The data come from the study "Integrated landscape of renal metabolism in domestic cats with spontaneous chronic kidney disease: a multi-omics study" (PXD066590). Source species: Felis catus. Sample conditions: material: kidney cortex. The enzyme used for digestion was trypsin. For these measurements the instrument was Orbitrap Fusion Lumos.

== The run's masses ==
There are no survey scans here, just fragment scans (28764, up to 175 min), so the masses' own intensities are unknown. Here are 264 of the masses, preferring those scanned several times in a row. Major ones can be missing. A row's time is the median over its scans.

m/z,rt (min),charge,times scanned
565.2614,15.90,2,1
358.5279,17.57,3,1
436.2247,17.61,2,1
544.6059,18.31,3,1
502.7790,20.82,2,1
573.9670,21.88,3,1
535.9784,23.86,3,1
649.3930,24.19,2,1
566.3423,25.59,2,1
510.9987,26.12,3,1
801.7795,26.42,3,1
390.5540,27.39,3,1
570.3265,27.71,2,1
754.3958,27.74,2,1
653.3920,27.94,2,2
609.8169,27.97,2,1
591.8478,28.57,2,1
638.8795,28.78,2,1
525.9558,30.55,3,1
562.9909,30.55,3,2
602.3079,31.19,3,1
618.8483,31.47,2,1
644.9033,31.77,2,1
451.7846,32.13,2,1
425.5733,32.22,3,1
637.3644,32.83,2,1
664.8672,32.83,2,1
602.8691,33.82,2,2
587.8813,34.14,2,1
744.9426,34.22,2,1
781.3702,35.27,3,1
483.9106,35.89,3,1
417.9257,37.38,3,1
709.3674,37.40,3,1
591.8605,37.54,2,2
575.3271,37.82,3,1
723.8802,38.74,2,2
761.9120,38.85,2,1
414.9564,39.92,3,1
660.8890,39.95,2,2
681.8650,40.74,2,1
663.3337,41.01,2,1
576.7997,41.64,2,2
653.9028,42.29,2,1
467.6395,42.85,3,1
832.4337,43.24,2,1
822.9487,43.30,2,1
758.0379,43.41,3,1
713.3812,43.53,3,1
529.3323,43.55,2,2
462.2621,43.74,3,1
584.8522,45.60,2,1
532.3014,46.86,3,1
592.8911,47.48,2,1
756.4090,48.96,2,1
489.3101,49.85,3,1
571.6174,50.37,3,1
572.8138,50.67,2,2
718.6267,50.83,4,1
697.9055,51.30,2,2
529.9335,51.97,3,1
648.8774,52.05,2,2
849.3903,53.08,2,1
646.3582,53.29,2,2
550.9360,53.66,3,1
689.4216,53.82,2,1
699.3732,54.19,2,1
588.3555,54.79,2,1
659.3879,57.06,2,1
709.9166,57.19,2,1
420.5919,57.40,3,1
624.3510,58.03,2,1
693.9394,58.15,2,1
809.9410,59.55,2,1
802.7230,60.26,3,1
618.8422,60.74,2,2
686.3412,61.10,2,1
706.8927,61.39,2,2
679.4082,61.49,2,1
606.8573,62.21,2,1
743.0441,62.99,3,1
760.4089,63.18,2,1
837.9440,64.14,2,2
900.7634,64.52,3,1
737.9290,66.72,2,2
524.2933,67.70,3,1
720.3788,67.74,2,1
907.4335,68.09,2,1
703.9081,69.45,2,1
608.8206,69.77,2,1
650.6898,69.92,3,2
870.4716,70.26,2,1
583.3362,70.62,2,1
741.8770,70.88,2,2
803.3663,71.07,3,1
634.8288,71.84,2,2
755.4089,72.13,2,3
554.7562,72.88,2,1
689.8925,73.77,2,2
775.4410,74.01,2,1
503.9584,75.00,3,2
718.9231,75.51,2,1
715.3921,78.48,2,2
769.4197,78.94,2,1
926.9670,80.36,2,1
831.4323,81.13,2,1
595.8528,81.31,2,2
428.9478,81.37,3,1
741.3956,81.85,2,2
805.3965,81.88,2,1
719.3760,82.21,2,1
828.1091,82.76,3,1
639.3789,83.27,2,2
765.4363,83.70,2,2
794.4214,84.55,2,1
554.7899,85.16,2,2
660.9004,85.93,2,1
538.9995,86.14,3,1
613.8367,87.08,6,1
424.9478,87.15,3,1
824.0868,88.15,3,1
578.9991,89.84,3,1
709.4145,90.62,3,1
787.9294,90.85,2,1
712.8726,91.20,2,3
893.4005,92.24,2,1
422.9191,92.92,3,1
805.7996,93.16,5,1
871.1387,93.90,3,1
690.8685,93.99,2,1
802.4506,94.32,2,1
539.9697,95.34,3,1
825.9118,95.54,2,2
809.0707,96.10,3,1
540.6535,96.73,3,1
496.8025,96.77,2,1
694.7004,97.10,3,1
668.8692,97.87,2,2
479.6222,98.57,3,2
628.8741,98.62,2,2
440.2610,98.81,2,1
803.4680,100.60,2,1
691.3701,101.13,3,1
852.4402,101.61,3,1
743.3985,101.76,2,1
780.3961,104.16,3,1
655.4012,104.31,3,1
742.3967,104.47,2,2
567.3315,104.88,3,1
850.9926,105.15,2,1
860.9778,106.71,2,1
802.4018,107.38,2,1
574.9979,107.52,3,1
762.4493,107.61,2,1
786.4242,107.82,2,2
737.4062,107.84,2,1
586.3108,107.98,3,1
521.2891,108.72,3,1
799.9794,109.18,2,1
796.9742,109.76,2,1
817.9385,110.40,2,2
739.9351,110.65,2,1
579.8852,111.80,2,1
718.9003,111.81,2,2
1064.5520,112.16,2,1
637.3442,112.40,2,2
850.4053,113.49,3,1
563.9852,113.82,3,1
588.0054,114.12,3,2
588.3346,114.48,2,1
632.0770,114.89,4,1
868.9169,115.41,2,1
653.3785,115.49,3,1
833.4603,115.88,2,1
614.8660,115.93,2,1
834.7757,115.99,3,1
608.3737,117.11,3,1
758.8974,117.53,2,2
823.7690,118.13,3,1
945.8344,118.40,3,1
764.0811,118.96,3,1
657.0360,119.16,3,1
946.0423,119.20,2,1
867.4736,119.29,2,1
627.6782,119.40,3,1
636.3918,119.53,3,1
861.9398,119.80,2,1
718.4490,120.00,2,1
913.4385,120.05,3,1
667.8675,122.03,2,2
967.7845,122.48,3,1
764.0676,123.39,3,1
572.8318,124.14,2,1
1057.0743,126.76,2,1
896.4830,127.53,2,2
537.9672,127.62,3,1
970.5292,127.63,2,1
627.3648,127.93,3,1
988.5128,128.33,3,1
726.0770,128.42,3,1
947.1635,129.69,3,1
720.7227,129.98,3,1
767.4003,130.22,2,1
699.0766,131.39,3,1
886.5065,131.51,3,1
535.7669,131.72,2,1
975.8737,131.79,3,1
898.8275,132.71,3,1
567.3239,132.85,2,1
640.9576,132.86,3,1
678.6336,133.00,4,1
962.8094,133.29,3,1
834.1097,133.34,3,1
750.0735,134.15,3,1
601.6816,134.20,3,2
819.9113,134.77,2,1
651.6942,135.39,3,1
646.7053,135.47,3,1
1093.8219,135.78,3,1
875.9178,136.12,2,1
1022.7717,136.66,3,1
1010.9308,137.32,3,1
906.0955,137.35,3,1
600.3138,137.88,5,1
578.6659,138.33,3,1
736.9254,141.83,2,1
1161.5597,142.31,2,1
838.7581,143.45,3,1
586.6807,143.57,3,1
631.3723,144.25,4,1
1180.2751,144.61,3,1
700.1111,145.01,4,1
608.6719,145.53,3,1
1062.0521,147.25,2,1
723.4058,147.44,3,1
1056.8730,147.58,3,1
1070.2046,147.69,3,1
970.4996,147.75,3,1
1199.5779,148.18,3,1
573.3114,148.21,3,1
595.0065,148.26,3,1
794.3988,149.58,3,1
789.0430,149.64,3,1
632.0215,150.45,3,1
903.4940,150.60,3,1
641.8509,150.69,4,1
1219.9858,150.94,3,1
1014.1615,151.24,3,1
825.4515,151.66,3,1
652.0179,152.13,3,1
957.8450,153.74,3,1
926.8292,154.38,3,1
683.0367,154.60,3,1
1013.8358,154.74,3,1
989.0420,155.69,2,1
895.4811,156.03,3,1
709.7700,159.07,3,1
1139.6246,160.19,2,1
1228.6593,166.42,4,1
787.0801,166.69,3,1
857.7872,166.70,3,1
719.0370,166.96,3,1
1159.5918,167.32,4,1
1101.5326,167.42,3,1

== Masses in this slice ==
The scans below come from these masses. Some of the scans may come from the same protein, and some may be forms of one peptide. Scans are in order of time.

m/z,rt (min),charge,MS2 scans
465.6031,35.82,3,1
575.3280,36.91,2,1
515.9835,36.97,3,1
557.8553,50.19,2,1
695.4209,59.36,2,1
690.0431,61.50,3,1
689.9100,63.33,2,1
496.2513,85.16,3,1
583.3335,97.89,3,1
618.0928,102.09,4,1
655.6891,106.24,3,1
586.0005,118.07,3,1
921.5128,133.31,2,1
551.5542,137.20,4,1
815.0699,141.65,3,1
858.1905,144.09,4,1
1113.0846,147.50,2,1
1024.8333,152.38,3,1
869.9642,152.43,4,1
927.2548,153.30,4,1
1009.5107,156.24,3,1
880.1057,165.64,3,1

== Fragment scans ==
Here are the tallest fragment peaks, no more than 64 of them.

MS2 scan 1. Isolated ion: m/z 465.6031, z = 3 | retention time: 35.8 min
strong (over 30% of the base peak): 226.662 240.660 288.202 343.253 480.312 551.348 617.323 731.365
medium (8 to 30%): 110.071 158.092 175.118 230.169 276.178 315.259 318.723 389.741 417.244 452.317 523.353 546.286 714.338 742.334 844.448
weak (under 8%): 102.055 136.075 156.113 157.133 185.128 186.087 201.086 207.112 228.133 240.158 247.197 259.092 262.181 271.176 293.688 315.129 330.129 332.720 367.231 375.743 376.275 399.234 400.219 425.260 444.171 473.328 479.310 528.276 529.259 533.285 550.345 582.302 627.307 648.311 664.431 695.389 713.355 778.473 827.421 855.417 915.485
Rank 1: (+229.16)-LHAINAEEIR (confidence 0.99)
From: Enoyl-CoA delta isomerase 2 (ECI2, A0ABI8A2R4)
Fragment annotation: 102.055 -> imm. E, 110.071 -> imm. H, 157.133 -> AI-CO internal, 158.092 -> y1-NH3, 175.118 -> y1, 185.128 -> AI internal, 186.087 -> NA internal, 201.086 -> AE internal, 228.133 -> IN internal, 230.169 -> cleaved tag, 240.660 -> b2^2+, 259.092 -> EE internal, 271.176 -> y2-NH3, 276.178 -> b3^2+, 288.202 -> y2, 315.129 -> NAE internal, 315.259 -> a1, 330.129 -> AEE internal, 332.720 -> b4^2+, 343.253 -> b1, 389.741 -> b5^2+, 399.234 -> y3-H2O, 400.219 -> y3-NH3, 417.244 -> y3, 425.260 -> b6^2+, 444.171 -> NAEE internal, 452.317 -> a2, 480.312 -> b2, 523.353 -> a3, 528.276 -> y4-H2O, 529.259 -> y4-NH3, 546.286 -> y4, 551.348 -> b3, 617.323 -> y5, 664.431 -> b4, 713.355 -> y6-H2O, 714.338 -> y6-NH3, 731.365 -> y6, 778.473 -> b5, 827.421 -> y7-NH3, 844.448 -> y7, 915.485 -> y8

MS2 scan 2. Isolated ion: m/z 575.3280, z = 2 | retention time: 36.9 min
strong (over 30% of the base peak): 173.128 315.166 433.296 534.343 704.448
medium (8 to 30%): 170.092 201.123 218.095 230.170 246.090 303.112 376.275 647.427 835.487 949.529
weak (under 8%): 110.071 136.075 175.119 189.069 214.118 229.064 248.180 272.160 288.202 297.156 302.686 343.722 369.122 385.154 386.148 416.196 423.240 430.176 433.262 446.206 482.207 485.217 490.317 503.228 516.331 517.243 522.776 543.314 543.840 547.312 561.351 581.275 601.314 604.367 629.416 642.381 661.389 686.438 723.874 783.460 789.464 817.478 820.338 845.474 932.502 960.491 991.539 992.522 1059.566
Rank 1: TVNMGLTGK(+229.16) (confidence 0.99)
From: Acyl-CoA dehydrogenase family member 9 (ACAD9, A0ABI7WV79)
Fragment annotation: 173.128 -> a2, 189.069 -> MG internal, 201.123 -> b2, 214.118 -> VN internal, 218.095 -> NM-CO internal, 230.170 -> cleaved tag, 246.090 -> NM internal, 272.160 -> GLT internal, 297.156 -> b3-H2O, 303.112 -> NMG internal, 315.166 -> b3, 343.722 -> y5-H2O^2+, 376.275 -> y1, 416.196 -> NMGL internal, 433.296 -> y2, 446.206 -> b4, 485.217 -> b5-H2O, 503.228 -> b5, 516.331 -> y3-H2O, 534.343 -> y3, 629.416 -> y4-H2O, 647.427 -> y4, 686.438 -> y5-H2O, 704.448 -> y5, 817.478 -> y6-H2O, 835.487 -> y6, 932.502 -> y7-NH3, 949.529 -> y7

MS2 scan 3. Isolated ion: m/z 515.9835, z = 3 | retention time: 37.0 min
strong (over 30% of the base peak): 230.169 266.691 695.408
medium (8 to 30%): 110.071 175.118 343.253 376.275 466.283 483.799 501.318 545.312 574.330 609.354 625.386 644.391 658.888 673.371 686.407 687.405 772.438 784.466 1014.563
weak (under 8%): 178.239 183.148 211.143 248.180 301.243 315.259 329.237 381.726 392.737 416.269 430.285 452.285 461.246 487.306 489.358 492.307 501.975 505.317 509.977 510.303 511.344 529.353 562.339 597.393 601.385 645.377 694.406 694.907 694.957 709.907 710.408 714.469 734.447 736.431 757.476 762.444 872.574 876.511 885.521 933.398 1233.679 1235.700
Rank 1: (+229.16)-VSEQVLEK(+229.16)R (confidence 0.99)
From: Acyl-CoA dehydrogenase family member 9 (ACAD9, A0ABI7WV79)
Fragment annotation: 175.118 -> y1, 230.169 -> cleaved tag, 266.691 -> y2^2+, 301.243 -> a1, 329.237 -> b1, 416.269 -> b2, 492.307 -> y6-H2O^2+, 501.318 -> y6^2+, 509.977 -> precursor-H2O^3+, 510.303 -> precursor-NH3^3+, 545.312 -> b3, 609.354 -> y8^2+, 644.391 -> y3-NH3, 645.377 -> a4, 673.371 -> b4, 757.476 -> y4-NH3, 772.438 -> b5, 885.521 -> b6, 1014.563 -> b7

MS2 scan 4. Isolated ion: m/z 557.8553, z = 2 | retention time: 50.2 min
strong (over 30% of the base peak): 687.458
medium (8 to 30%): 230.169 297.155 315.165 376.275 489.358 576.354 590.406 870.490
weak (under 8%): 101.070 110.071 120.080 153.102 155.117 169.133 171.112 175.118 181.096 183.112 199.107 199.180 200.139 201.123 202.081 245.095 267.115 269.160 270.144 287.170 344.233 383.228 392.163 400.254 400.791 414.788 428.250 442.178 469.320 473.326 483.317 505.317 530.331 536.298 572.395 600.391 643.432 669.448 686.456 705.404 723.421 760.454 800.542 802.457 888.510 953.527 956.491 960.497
Rank 1: ISNIPTIK(+229.16) (confidence 0.99)
From: glutathione transferase (GSTA4, A0ABI7YEF1)
Fragment annotation: 171.112 -> PT-CO internal, 181.096 -> PT-H2O internal, 183.112 -> b2-H2O, 199.107 -> PT internal, 201.123 -> b2, 202.081 -> SN internal, 230.169 -> cleaved tag, 287.170 -> a3, 297.155 -> b3-H2O, 315.165 -> b3, 344.233 -> y4^2+, 376.275 -> y1, 400.254 -> a4, 428.250 -> b4, 489.358 -> y2, 572.395 -> y3-H2O, 590.406 -> y3, 669.448 -> y4-H2O, 687.458 -> y4, 800.542 -> y5

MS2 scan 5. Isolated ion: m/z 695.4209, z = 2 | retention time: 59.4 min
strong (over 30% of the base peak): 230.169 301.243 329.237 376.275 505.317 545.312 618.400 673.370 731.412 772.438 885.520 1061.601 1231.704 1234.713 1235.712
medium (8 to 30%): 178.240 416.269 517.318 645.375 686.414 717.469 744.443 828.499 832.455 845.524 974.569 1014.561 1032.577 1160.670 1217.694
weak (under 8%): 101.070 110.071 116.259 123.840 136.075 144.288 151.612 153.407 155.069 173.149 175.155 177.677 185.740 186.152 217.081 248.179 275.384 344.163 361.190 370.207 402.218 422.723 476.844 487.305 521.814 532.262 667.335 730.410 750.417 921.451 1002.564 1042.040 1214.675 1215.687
Against scan 3, the neutral mass is about 156.10 Da lighter. The peaks in common include scan 3's b1, b2, b3, b4, b5, b6 and b7.
Rank 1: (+229.16)-VSEQVLEK(+229.16) (confidence 0.99)
From: Acyl-CoA dehydrogenase family member 9 (ACAD9, A0ABI7WV79)
Fragment annotation: 101.070 -> imm. Q, 217.081 -> SE internal, 230.169 -> cleaved tag, 301.243 -> a1, 329.237 -> b1, 376.275 -> y1, 416.269 -> b2, 487.305 -> y2-H2O, 505.317 -> y2, 517.318 -> a3, 545.312 -> b3, 618.400 -> y3, 645.375 -> a4, 673.370 -> b4, 686.414 -> precursor-H2O^2+, 717.469 -> y4, 744.443 -> a5, 772.438 -> b5, 828.499 -> y5-NH3, 845.524 -> y5, 885.520 -> b6, 974.569 -> y6, 1014.561 -> b7, 1061.601 -> y7

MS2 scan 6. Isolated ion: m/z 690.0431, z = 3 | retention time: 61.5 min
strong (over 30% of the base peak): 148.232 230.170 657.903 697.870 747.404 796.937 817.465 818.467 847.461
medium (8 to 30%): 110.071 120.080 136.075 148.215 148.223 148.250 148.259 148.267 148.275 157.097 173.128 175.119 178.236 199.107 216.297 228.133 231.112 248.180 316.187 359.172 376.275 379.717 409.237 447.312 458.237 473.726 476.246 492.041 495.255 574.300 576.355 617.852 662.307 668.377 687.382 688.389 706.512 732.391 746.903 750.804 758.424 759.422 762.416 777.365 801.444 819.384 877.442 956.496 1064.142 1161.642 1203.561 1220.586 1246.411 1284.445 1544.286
Rank 1: unassigned

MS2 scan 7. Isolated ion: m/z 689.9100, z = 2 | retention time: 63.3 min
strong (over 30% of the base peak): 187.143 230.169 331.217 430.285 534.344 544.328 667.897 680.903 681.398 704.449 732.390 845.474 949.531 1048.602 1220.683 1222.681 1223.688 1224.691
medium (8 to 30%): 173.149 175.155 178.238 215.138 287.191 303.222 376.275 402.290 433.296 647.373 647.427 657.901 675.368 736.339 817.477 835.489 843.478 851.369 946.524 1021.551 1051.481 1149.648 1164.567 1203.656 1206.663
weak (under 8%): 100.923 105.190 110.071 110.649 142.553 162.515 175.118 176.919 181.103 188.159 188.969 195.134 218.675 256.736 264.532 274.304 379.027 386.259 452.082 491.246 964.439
Compared with scan 2, this peptide measures about 229.16 Da heavier. The peaks in common include scan 2's y1, y2, y3, y4, y5, y6 and y7. Shifted by that mass: scan 2's b2 to 430.285, b3 to 544.328, b4 to 675.368, b5 to 732.390.
Rank 1: (+229.16)-TVNMGLTGK(+229.16) (confidence 0.99)
From: Acyl-CoA dehydrogenase family member 9 (ACAD9, A0ABI7WV79)
Fragment annotation: 187.143 -> LT-CO internal, 215.138 -> LT internal, 230.169 -> cleaved tag, 303.222 -> a1, 331.217 -> b1, 376.275 -> y1, 402.290 -> a2, 430.285 -> b2, 433.296 -> y2, 534.344 -> y3, 544.328 -> b3, 647.373 -> a4, 647.427 -> y4, 675.368 -> b4, 680.903 -> precursor-H2O^2+, 681.398 -> precursor-NH3^2+, 704.449 -> y5, 732.390 -> b5, 817.477 -> y6-H2O, 835.489 -> y6, 845.474 -> b6, 946.524 -> b7, 949.531 -> y7, 1048.602 -> y8

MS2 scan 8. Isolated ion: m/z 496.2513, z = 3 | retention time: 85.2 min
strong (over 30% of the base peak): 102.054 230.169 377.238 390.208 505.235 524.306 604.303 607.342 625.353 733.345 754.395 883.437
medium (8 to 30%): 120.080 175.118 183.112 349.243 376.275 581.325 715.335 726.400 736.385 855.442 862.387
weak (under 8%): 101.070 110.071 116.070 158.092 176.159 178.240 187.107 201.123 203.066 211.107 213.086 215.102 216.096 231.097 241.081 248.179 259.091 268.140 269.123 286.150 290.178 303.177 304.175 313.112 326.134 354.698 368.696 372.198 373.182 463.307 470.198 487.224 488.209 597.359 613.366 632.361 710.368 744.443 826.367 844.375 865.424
Rank 1: (+229.16)-FFTEEVDSQR (confidence 0.99)
From: Acyl-CoA dehydrogenase family member 9 (ACAD9, A0ABI7WV79)
Fragment annotation: 101.070 -> imm. Q, 102.054 -> imm. E, 120.080 -> imm. F, 158.092 -> y1-NH3, 175.118 -> y1, 187.107 -> VD-CO internal, 203.066 -> DS internal, 213.086 -> TE-H2O internal, 215.102 -> VD internal, 216.096 -> SQ internal, 230.169 -> cleaved tag, 231.097 -> TE internal, 241.081 -> EE-H2O internal, 259.091 -> EE internal, 286.150 -> y2-NH3, 303.177 -> y2, 349.243 -> a1, 372.198 -> y3-H2O, 373.182 -> y3-NH3, 377.238 -> b1, 390.208 -> y3, 487.224 -> y4-H2O, 488.209 -> y4-NH3, 505.235 -> y4, 524.306 -> b2, 597.359 -> a3, 604.303 -> y5, 607.342 -> b3-H2O, 625.353 -> b3, 715.335 -> y6-H2O, 726.400 -> a4, 733.345 -> y6, 736.385 -> b4-H2O, 754.395 -> b4, 844.375 -> y7-H2O, 855.442 -> a5, 862.387 -> y7, 865.424 -> b5-H2O, 883.437 -> b5

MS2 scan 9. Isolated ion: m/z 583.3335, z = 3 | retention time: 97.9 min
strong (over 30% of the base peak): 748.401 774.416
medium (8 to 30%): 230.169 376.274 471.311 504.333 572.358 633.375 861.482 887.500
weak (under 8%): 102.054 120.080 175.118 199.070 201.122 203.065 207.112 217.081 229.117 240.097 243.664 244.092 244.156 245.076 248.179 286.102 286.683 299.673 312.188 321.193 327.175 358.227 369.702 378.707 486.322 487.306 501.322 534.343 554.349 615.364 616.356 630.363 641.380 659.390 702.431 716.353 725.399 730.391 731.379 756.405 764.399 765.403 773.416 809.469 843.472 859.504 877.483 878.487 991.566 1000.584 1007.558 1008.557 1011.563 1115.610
Rank 1: (+229.16)-GALTSDIIDEQK(+229.16) (confidence 0.99)
From: N-ribosyldihydronicotinamide:quinone dehydrogenase 2 (NQO2, A0ABI7XSZ0)
Fragment annotation: 102.054 -> imm. E, 201.122 -> DI-CO internal, 203.065 -> SD internal, 217.081 -> DE-CO internal, 229.117 -> DI internal, 230.169 -> cleaved tag, 244.156 -> y2-NH3^2+, 245.076 -> DE internal, 358.227 -> b2, 376.274 -> y1, 471.311 -> b3, 486.322 -> y2-H2O, 487.306 -> y2-NH3, 504.333 -> y2, 554.349 -> b4-H2O, 572.358 -> b4, 615.364 -> y3-H2O, 633.375 -> y3, 641.380 -> b5-H2O, 659.390 -> b5, 730.391 -> y4-H2O, 731.379 -> y4-NH3, 748.401 -> y4, 756.405 -> b6-H2O, 774.416 -> b6, 843.472 -> y5-H2O, 859.504 -> a7, 861.482 -> y5, 887.500 -> b7, 1000.584 -> b8, 1115.610 -> b9

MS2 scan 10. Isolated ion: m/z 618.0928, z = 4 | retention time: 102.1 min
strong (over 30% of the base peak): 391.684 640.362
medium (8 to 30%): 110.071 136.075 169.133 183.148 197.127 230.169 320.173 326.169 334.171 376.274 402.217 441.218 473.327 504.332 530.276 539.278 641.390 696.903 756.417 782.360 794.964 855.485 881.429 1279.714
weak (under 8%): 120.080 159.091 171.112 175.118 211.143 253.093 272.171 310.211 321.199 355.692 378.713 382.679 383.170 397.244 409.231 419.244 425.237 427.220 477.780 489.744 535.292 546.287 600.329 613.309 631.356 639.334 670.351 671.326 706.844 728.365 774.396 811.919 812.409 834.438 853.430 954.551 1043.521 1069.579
Rank 1: (+229.16)-GDQHDVPVIPLDVVDHQK(+229.16) (confidence 0.99)
From: Caspase-6 (CASP6, A0ABI7Y3V9)
Fragment annotation: 110.071 -> imm. H, 169.133 -> VP-CO internal, 183.148 -> IP-CO internal, 197.127 -> VP internal, 211.143 -> IP internal, 230.169 -> cleaved tag, 253.093 -> HD internal, 310.211 -> PVI internal, 321.199 -> y3^2+, 326.169 -> PLD internal, 334.171 -> b4^2+, 376.274 -> y1, 378.713 -> y4^2+, 382.679 -> b5-H2O^2+, 383.170 -> b5-NH3^2+, 391.684 -> b5^2+, 402.217 -> b2, 419.244 -> y5-H2O^2+, 425.237 -> PLDV internal, 441.218 -> b6^2+, 477.780 -> y6^2+, 489.744 -> b7^2+, 504.332 -> y2, 530.276 -> b3, 535.292 -> y7^2+, 539.278 -> b8^2+, 631.356 -> y9-H2O^2+, 639.334 -> PLDVVD internal, 640.362 -> y9^2+, 641.390 -> y3, 696.903 -> y10^2+, 756.417 -> y4, 782.360 -> b5, 794.964 -> y12^2+, 853.430 -> a6, 855.485 -> y5, 881.429 -> b6, 954.551 -> y6, 1069.579 -> y7, 1279.714 -> y9

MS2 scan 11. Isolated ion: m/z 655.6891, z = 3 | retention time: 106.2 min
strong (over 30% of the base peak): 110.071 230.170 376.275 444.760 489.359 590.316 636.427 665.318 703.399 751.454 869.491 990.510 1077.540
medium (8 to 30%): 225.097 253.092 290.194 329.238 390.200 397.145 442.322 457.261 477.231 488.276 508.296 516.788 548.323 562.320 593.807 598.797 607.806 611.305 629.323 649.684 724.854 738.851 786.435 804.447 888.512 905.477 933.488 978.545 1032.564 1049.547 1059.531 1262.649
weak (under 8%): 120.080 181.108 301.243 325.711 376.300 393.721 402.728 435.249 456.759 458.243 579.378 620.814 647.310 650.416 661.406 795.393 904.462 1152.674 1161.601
Rank 1: (+229.16)-C(+57.02)SLLTEGSHDFLK(+229.16) (confidence 0.99)
From: Uncharacterized protein (A0ABI8ALF3)
Fragment annotation: 110.071 -> imm. H, 120.080 -> imm. F, 225.097 -> SH internal, 230.170 -> cleaved tag, 253.092 -> HD internal, 376.275 -> y1, 390.200 -> b1, 397.145 -> GSHD internal, 444.760 -> y5^2+, 477.231 -> b2, 488.276 -> y6^2+, 489.359 -> y2, 516.788 -> y7^2+, 562.320 -> a3, 590.316 -> b3, 598.797 -> b9-H2O^2+, 607.806 -> b9^2+, 636.427 -> y3, 649.684 -> precursor-H2O^3+, 665.318 -> b10^2+, 703.399 -> b4, 738.851 -> b11^2+, 751.454 -> y4, 786.435 -> b5-H2O, 795.393 -> b12^2+, 804.447 -> b5, 888.512 -> y5, 933.488 -> b6, 990.510 -> b7, 1032.564 -> y7, 1049.547 -> a8, 1059.531 -> b8-H2O, 1077.540 -> b8, 1161.601 -> y8, 1262.649 -> y9
Probably mixed in: (+229.16)-IVHAFDM(+15.99)EDLGDK(+229.16) (3+), giving 442.322 -> b2, 548.323 -> y3, 579.378 -> b3, 650.416 -> b4, 661.406 -> y4, 905.477 -> y6

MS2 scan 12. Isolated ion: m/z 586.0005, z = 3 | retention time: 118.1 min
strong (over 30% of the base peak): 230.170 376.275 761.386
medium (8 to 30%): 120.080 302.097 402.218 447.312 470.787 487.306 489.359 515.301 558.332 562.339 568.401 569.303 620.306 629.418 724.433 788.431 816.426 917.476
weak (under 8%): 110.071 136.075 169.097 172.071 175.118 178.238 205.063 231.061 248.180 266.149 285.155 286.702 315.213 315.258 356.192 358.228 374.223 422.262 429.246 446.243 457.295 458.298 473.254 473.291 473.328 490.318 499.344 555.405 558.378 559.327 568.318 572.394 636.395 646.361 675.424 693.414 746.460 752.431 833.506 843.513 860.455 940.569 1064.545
Rank 1: (+229.16)-WM(+15.99)GPVPPAIN(+0.98)AK(+229.16) (confidence 0.99)
From: Glutathione S-transferase kappa (GSTK1, A0ABI7Y9Q5)
Fragment annotation: 230.170 -> cleaved tag, 266.149 -> PPA internal, 376.275 -> y1, 422.262 -> y6^2+, 447.312 -> y2, 470.787 -> y7^2+, 562.339 -> y3, 620.306 -> b3, 675.424 -> y4, 746.460 -> y5, 752.431 -> b5-CH4SO, 788.431 -> a5, 816.426 -> b5, 843.513 -> y6, 940.569 -> y7

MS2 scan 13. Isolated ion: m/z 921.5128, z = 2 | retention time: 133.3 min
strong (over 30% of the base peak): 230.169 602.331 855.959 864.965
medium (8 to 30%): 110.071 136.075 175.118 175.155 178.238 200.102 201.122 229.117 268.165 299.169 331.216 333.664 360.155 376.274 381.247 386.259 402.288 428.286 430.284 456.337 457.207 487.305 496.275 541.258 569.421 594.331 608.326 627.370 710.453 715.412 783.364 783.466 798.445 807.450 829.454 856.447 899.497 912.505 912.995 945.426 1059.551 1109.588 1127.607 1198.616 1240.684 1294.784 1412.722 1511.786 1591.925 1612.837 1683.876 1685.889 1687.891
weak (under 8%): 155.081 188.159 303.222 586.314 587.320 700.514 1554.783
Rank 1: not identified

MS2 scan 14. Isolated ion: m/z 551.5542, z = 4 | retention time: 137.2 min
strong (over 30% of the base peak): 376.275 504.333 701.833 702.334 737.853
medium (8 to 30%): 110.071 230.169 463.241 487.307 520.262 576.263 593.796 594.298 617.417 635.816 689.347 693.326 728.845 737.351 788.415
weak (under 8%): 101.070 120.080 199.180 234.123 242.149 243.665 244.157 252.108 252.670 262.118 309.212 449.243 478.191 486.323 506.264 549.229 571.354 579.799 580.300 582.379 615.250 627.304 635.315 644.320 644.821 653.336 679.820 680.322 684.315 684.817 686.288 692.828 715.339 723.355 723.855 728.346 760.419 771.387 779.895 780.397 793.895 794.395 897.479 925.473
Rank 1: (+229.16)-AC(+57.02)DLVHNFTDAIIQK(+229.16) (confidence 0.99)
From: Uncharacterized protein (A0ABI8ALF3)
Fragment annotation: 101.070 -> imm. Q, 110.071 -> imm. H, 120.080 -> imm. F, 230.169 -> cleaved tag, 234.123 -> NF-CO internal, 242.149 -> IQ internal, 244.157 -> y2-NH3^2+, 252.108 -> HN internal, 252.670 -> y2^2+, 262.118 -> NF internal, 309.212 -> y3^2+, 376.275 -> y1, 463.241 -> b6^2+, 478.191 -> NFTD internal, 486.323 -> y2-H2O, 487.307 -> y2-NH3, 504.333 -> y2, 520.262 -> b7^2+, 576.263 -> b3, 593.796 -> b8^2+, 617.417 -> y3, 635.315 -> b9-H2O^2+, 644.320 -> b9^2+, 644.821 -> b9^2+ iso1, 689.347 -> b4, 692.828 -> b10-H2O^2+, 693.326 -> b10-NH3^2+, 701.833 -> b10^2+, 728.346 -> b11-H2O^2+, 728.845 -> b11-NH3^2+, 737.351 -> b11^2+, 760.419 -> a5, 788.415 -> b5, 793.895 -> b12^2+, 897.479 -> a6, 925.473 -> b6

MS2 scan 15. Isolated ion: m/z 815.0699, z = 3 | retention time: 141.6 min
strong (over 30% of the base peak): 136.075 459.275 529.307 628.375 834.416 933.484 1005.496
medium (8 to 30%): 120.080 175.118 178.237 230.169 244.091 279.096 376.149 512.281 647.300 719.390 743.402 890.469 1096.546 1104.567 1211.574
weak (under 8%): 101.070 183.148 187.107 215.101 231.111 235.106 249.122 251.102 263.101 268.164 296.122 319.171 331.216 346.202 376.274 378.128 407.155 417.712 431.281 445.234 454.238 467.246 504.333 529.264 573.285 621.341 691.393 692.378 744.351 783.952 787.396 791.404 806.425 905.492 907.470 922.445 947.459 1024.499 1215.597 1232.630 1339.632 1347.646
Rank 1: (+229.16)-TQPYDVYDQVDFDVPIGSR (confidence 0.99)
From: NADH dehydrogenase [ubiquinone] iron-sulfur protein 2, mitochondrial (NDUFS2, A0ABI7XZL4)
Fragment annotation: 101.070 -> imm. Q, 120.080 -> imm. F, 136.075 -> imm. Y, 175.118 -> y1, 187.107 -> DV-CO internal, 215.101 -> DV internal, 230.169 -> cleaved tag, 235.106 -> DF-CO internal, 244.091 -> DQ internal, 251.102 -> YD-CO internal, 263.101 -> DF internal, 268.164 -> PIG internal, 279.096 -> YD internal, 319.171 -> y3, 331.216 -> b1, 376.149 -> PYD internal, 378.128 -> DFD internal, 407.155 -> YDQ internal, 431.281 -> a2, 459.275 -> b2, 512.281 -> y5-NH3, 529.307 -> y5, 628.375 -> y6, 691.393 -> a4, 719.390 -> b4, 743.402 -> y7, 834.416 -> b5, 890.469 -> y8, 905.492 -> a6, 933.484 -> b6, 1005.496 -> y9, 1096.546 -> b7, 1104.567 -> y10, 1211.574 -> b8, 1215.597 -> y11-NH3, 1232.630 -> y11, 1339.632 -> b9, 1347.646 -> y12
Probably mixed in: (+229.16)-DLYANTVLSGGTTMYPGIADR (3+), giving 621.341 -> b3, 692.378 -> b4, 791.404 -> y7, 806.425 -> b5, 907.470 -> b6, 922.445 -> y8

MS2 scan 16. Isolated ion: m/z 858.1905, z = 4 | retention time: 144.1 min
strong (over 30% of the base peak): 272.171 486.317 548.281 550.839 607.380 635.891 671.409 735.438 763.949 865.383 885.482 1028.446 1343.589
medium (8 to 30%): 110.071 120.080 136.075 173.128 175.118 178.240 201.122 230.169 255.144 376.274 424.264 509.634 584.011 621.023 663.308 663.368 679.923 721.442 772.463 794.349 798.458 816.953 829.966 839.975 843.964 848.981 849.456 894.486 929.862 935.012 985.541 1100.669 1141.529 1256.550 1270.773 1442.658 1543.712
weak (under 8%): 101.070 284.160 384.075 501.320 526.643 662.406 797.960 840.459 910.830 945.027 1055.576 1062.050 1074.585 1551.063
Rank 1: (+229.16)-K(+229.16)VAVDELGAQGC(+57.02)TVTVSDLYAMDFEPR (confidence 0.99)
From: N-ribosyldihydronicotinamide:quinone dehydrogenase 2 (NQO2, A0ABI7XSZ0)
Fragment annotation: 101.070 -> imm. Q, 120.080 -> imm. F, 136.075 -> imm. Y, 173.128 -> TV-CO internal, 175.118 -> y1, 201.122 -> TV internal, 230.169 -> cleaved tag, 255.144 -> y2-NH3, 272.171 -> y2, 486.317 -> b5^2+, 548.281 -> y4, 550.839 -> b6^2+, 607.380 -> b7^2+, 635.891 -> b8^2+, 662.406 -> b9-H2O^2+, 663.308 -> y5, 671.409 -> b9^2+, 735.438 -> b10^2+, 763.949 -> b11^2+, 794.349 -> y6, 843.964 -> b12^2+, 865.383 -> y7, 885.482 -> b13-H2O^2+, 894.486 -> b13^2+, 935.012 -> b14-H2O^2+, 985.541 -> b15-H2O^2+, 1028.446 -> y8, 1100.669 -> b6, 1141.529 -> y9, 1256.550 -> y10, 1270.773 -> b8, 1343.589 -> y11, 1442.658 -> y12, 1543.712 -> y13

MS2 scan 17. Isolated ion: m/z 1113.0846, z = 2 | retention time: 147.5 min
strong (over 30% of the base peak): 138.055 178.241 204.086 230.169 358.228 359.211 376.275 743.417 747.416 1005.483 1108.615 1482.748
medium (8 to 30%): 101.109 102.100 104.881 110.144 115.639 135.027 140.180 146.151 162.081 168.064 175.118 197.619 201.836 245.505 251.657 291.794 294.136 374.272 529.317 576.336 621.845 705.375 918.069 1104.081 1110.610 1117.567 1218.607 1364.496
Rank 1: (+229.16)-EIGVDSATDTLFPAGTFVR (confidence 0.90)
From: Retinoic acid receptor responder protein 2 (RARRES2, A0ABI8A8Y7)
Fragment annotation: 175.118 -> y1, 230.169 -> cleaved tag, 359.211 -> b1, 529.317 -> b3, 743.417 -> b5, 747.416 -> y7, 1104.081 -> precursor-H2O^2+, 1108.615 -> y10, 1117.567 -> b9, 1218.607 -> b10, 1482.748 -> y14

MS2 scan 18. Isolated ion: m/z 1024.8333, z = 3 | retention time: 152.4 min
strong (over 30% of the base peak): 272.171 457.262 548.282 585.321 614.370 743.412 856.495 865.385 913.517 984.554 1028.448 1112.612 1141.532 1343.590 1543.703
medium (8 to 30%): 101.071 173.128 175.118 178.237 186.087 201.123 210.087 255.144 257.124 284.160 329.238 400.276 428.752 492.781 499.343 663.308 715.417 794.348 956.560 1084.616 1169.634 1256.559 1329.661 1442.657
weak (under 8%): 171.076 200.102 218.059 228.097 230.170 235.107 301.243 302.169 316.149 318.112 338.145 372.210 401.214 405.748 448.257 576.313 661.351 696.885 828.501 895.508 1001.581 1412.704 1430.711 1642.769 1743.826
Relative to scan 16, this peptide measures about 357.25 Da lighter. The peaks in common include scan 16's y6, y7, y8, y9, y10, y11, y12 and y13. Shifted by that mass: scan 16's b6 to 743.412 (b5 here), b8 to 913.517 (b7 here).
Rank 1: (+229.16)-VAVDELGAQGC(+57.02)TVTVSDLYAMDFEPR (confidence 0.99)
From: N-ribosyldihydronicotinamide:quinone dehydrogenase 2 (NQO2, A0ABI7XSZ0)
Fragment annotation: 101.071 -> imm. Q, 173.128 -> TV-CO internal, 175.118 -> y1, 186.087 -> QG internal, 200.102 -> AQ internal, 201.123 -> TV internal, 218.059 -> GC(+57.02) internal, 230.170 -> cleaved tag, 235.107 -> YA internal, 255.144 -> y2-NH3, 257.124 -> GAQ internal, 272.171 -> y2, 284.160 -> TVT-H2O internal, 301.243 -> a1, 302.169 -> TVT internal, 316.149 -> SDL internal, 318.112 -> AMD internal, 329.238 -> b1, 400.276 -> b2, 401.214 -> y3, 499.343 -> b3, 548.282 -> y4, 614.370 -> b4, 663.308 -> y5, 715.417 -> a5, 743.412 -> b5, 794.348 -> y6, 828.501 -> a6, 856.495 -> b6, 865.385 -> y7, 895.508 -> b7-H2O, 913.517 -> b7, 956.560 -> a8, 984.554 -> b8, 1028.448 -> y8, 1084.616 -> a9, 1112.612 -> b9, 1141.532 -> y9, 1169.634 -> b10, 1256.559 -> y10, 1329.661 -> b11, 1343.590 -> y11, 1412.704 -> b12-H2O, 1430.711 -> b12, 1442.657 -> y12, 1543.703 -> y13, 1642.769 -> y14, 1743.826 -> y15

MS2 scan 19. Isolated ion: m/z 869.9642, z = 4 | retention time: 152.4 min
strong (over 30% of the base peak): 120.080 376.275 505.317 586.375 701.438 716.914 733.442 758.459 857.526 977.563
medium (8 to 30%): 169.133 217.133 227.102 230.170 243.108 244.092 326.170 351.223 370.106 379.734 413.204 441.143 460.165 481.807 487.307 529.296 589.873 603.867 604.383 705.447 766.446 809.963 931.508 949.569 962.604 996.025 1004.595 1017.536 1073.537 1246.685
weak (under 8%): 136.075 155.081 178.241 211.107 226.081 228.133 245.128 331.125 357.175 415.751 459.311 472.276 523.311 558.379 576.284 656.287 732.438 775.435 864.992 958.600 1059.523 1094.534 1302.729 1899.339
Rank 1: K(+229.16)EVFPFPEVSQDELNEINQFVGPVEK(+229.16) (confidence 0.98)
From: Acyl-CoA dehydrogenase family member 9 (ACAD9, A0ABI7WV79)
Fragment annotation: 120.080 -> imm. F, 155.081 -> GP internal, 217.133 -> FP-CO internal, 227.102 -> PE internal, 228.133 -> LN internal, 230.170 -> cleaved tag, 243.108 -> NQ internal, 244.092 -> QD internal, 245.128 -> FP internal, 326.170 -> PEV internal, 331.125 -> SQD internal, 351.223 -> y4^2+, 357.175 -> ELN internal, 376.275 -> y1, 379.734 -> y5^2+, 413.204 -> PEVS internal, 415.751 -> b5^2+, 459.311 -> a2, 460.165 -> SQDE internal, 487.307 -> b2, 505.317 -> y2, 529.296 -> b7-NH3^2+, 558.379 -> a3, 586.375 -> b3, 604.383 -> y3, 656.287 -> PEVSQD internal, 701.438 -> y4, 705.447 -> a4, 733.442 -> b4, 758.459 -> y5, 857.526 -> y6, 949.569 -> a6, 977.563 -> b6, 1004.595 -> y7, 1059.523 -> b16^2+, 1246.685 -> y9, 1302.729 -> b9

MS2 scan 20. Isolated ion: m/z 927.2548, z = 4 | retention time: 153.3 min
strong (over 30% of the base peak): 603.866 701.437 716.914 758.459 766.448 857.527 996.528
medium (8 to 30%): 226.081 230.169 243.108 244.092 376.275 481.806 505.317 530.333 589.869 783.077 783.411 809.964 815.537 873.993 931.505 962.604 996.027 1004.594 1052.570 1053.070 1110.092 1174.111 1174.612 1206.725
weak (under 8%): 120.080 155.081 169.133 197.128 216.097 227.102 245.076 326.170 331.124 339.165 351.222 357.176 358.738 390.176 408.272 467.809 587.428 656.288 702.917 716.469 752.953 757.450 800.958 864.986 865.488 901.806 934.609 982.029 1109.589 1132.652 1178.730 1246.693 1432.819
Against scan 19, this peptide measures about 229.16 Da heavier. The peaks in common include that scan's y1, y2, y4, y4^2+, y5, y6, y7 and y9. Moved by the same mass, divided by the ion's charge: scan 19's b2 to 716.469, b3 to 815.537, b4 to 962.604, b5^2+ to 530.333, b6 to 1206.725.
Rank 1: (+229.16)-K(+229.16)EVFPFPEVSQDELNEINQFVGPVEK(+229.16) (confidence 0.99)
From: Acyl-CoA dehydrogenase family member 9 (ACAD9, A0ABI7WV79)
Fragment annotation: 120.080 -> imm. F, 155.081 -> GP internal, 169.133 -> PV-CO internal, 197.128 -> PV internal, 216.097 -> SQ internal, 227.102 -> PE internal, 230.169 -> cleaved tag, 243.108 -> NQ internal, 244.092 -> QD internal, 245.076 -> DE internal, 326.170 -> PEV internal, 331.124 -> SQD internal, 339.165 -> ELN-H2O internal, 351.222 -> y4^2+, 357.176 -> ELN internal, 358.738 -> b2^2+, 376.275 -> y1, 390.176 -> NQF internal, 408.272 -> b3^2+, 481.806 -> b4^2+, 505.317 -> y2, 530.333 -> b5^2+, 587.428 -> b1, 603.866 -> b6^2+, 656.288 -> PEVSQD internal, 701.437 -> y4, 716.469 -> b2, 716.914 -> b8^2+, 758.459 -> y5, 766.448 -> b9^2+, 800.958 -> b10-H2O^2+, 809.964 -> b10^2+, 815.537 -> b3, 857.527 -> y6, 864.986 -> b11-H2O^2+, 865.488 -> b11-H2O^2+ iso1, 873.993 -> b11^2+, 931.505 -> b12^2+, 934.609 -> a4, 962.604 -> b4, 996.027 -> b13^2+, 996.528 -> b13^2+ iso1, 1004.594 -> y7, 1052.570 -> b14^2+, 1053.070 -> b14^2+ iso1, 1109.589 -> b15^2+, 1110.092 -> b15^2+ iso1, 1132.652 -> y8, 1174.111 -> b16^2+, 1174.612 -> b16^2+ iso1, 1178.730 -> a6, 1206.725 -> b6, 1246.693 -> y9, 1432.819 -> b8

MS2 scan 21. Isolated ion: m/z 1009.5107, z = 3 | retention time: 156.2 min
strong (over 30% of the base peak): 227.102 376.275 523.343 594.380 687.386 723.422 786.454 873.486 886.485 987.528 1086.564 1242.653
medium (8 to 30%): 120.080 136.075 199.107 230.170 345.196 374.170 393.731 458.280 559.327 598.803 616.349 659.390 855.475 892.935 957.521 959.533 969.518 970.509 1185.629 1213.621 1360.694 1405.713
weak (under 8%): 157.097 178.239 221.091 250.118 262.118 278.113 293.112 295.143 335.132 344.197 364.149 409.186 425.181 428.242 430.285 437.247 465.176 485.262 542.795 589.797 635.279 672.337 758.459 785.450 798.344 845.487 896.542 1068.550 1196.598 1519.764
Rank 1: (+229.16)-DITGAVSNPEFFNYGVEAYEAFK(+229.16) (confidence 0.99)
From: N-ribosyldihydronicotinamide:quinone dehydrogenase 2 (NQO2, A0ABI7XSZ0)
Fragment annotation: 120.080 -> imm. F, 136.075 -> imm. Y, 157.097 -> GV internal, 199.107 -> PE-CO internal, 221.091 -> YG internal, 227.102 -> PE internal, 230.170 -> cleaved tag, 250.118 -> NY-CO internal, 262.118 -> FN internal, 278.113 -> NY internal, 293.112 -> YE internal, 295.143 -> FF internal, 335.132 -> NYG internal, 345.196 -> b1, 364.149 -> EAY internal, 374.170 -> PEF internal, 376.275 -> y1, 409.186 -> FFN internal, 425.181 -> FNY internal, 430.285 -> a2, 458.280 -> b2, 523.343 -> y2, 559.327 -> b3, 594.380 -> y3, 616.349 -> b4, 635.279 -> PEFFN internal, 659.390 -> a5, 687.386 -> b5, 723.422 -> y4, 758.459 -> a6, 786.454 -> b6, 798.344 -> PEFFNY internal, 845.487 -> a7, 855.475 -> b7-H2O, 873.486 -> b7, 886.485 -> y5, 957.521 -> y6, 959.533 -> a8, 969.518 -> b8-H2O, 970.509 -> b8-NH3, 987.528 -> b8, 1068.550 -> y7-H2O, 1086.564 -> y7, 1185.629 -> y8, 1196.598 -> b10-NH3, 1213.621 -> b10, 1242.653 -> y9, 1360.694 -> b11, 1405.713 -> y10, 1519.764 -> y11

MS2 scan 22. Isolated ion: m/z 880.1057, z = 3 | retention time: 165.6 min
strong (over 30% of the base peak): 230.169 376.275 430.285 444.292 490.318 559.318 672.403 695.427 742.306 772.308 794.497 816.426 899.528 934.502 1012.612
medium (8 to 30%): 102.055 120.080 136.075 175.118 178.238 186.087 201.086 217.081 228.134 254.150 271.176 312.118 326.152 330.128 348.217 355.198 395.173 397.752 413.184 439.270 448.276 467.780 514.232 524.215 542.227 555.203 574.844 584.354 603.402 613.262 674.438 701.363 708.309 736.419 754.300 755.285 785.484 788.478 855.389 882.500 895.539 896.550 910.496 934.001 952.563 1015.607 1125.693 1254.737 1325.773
Rank 1: EEANEQAPPMSEAELINLIDGVLR (confidence 0.99)
From: Multiple coagulation factor deficiency 2, ER cargo receptor complex subunit (A0ABI7X503)
Fragment annotation: 102.055 -> a1, 175.118 -> y1, 271.176 -> y2-NH3, 312.118 -> b3-H2O, 326.152 -> PPM internal, 330.128 -> b3, 413.184 -> PPMS internal, 444.292 -> y4, 542.227 -> PPMSE internal, 555.203 -> b5-H2O, 559.318 -> y5, 613.262 -> PPMSEA internal, 672.403 -> y6, 754.300 -> b7-H2O, 755.285 -> b7-NH3, 772.308 -> b7, 785.484 -> y7, 882.500 -> y8-NH3, 899.528 -> y8, 934.001 -> y17^2+, 934.502 -> y17^2+ iso1, 1012.612 -> y9, 1125.693 -> y10, 1254.737 -> y11, 1325.773 -> y12

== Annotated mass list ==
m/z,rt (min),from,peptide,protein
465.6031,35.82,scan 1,(+229.16)-LHAINAEEIR,ECI2
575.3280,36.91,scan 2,TVNMGLTGK(+229.16),ACAD9
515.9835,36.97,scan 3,(+229.16)-VSEQVLEK(+229.16)R,ACAD9
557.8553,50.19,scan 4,ISNIPTIK(+229.16),GSTA4
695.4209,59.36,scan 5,(+229.16)-VSEQVLEK(+229.16),ACAD9
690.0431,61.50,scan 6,unlabelled,-
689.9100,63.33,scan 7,(+229.16)-TVNMGLTGK(+229.16),ACAD9
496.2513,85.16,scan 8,(+229.16)-FFTEEVDSQR,ACAD9
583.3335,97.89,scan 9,(+229.16)-GALTSDIIDEQK(+229.16),NQO2
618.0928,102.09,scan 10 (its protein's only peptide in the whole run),(+229.16)-GDQHDVPVIPLDVVDHQK(+229.16),CASP6 (rests on one peptide)
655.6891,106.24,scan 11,(+229.16)-C(+57.02)SLLTEGSHDFLK(+229.16),Uncharacterized protein (A0ABI8ALF3)
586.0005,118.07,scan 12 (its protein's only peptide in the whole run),(+229.16)-WM(+15.99)GPVPPAIN(+0.98)AK(+229.16),GSTK1 (rests on one peptide)
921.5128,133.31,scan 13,unlabelled,-
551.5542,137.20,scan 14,(+229.16)-AC(+57.02)DLVHNFTDAIIQK(+229.16),Uncharacterized protein (A0ABI8ALF3)
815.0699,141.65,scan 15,(+229.16)-TQPYDVYDQVDFDVPIGSR,NDUFS2
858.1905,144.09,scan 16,(+229.16)-K(+229.16)VAVDELGAQGC(+57.02)TVTVSDLYAMDFEPR,NQO2
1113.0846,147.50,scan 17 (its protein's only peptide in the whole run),(+229.16)-EIGVDSATDTLFPAGTFVR,RARRES2 (rests on one peptide)
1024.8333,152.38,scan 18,(+229.16)-VAVDELGAQGC(+57.02)TVTVSDLYAMDFEPR,NQO2
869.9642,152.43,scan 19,K(+229.16)EVFPFPEVSQDELNEINQFVGPVEK(+229.16),ACAD9
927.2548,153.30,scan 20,(+229.16)-K(+229.16)EVFPFPEVSQDELNEINQFVGPVEK(+229.16),ACAD9
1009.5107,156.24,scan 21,(+229.16)-DITGAVSNPEFFNYGVEAYEAFK(+229.16),NQO2
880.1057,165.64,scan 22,EEANEQAPPMSEAELINLIDGVLR,"Multiple coagulation factor deficiency 2, ER cargo receptor complex subunit (A0ABI7X503)"

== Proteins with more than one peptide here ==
- Scans 2, 3, 5, 7, 8, 19 and 20: 5 peptides of Acyl-CoA dehydrogenase family member 9 (ACAD9, A0ABI7WV79). These scans cover residues 51-86, 478-486 and 601-609 of its 621 residues.
- Scans 9, 16, 18 and 21: 4 peptides of N-ribosyldihydronicotinamide:quinone dehydrogenase 2 (NQO2, A0ABI7XSZ0). These scans cover residues 24-50, 55-77 and 79-90 of its 231 residues.
- Scans 11 and 14: 2 peptides of Uncharacterized protein (A0ABI8ALF3). These scans cover residues 86-100 and 103-115 of its 318 residues.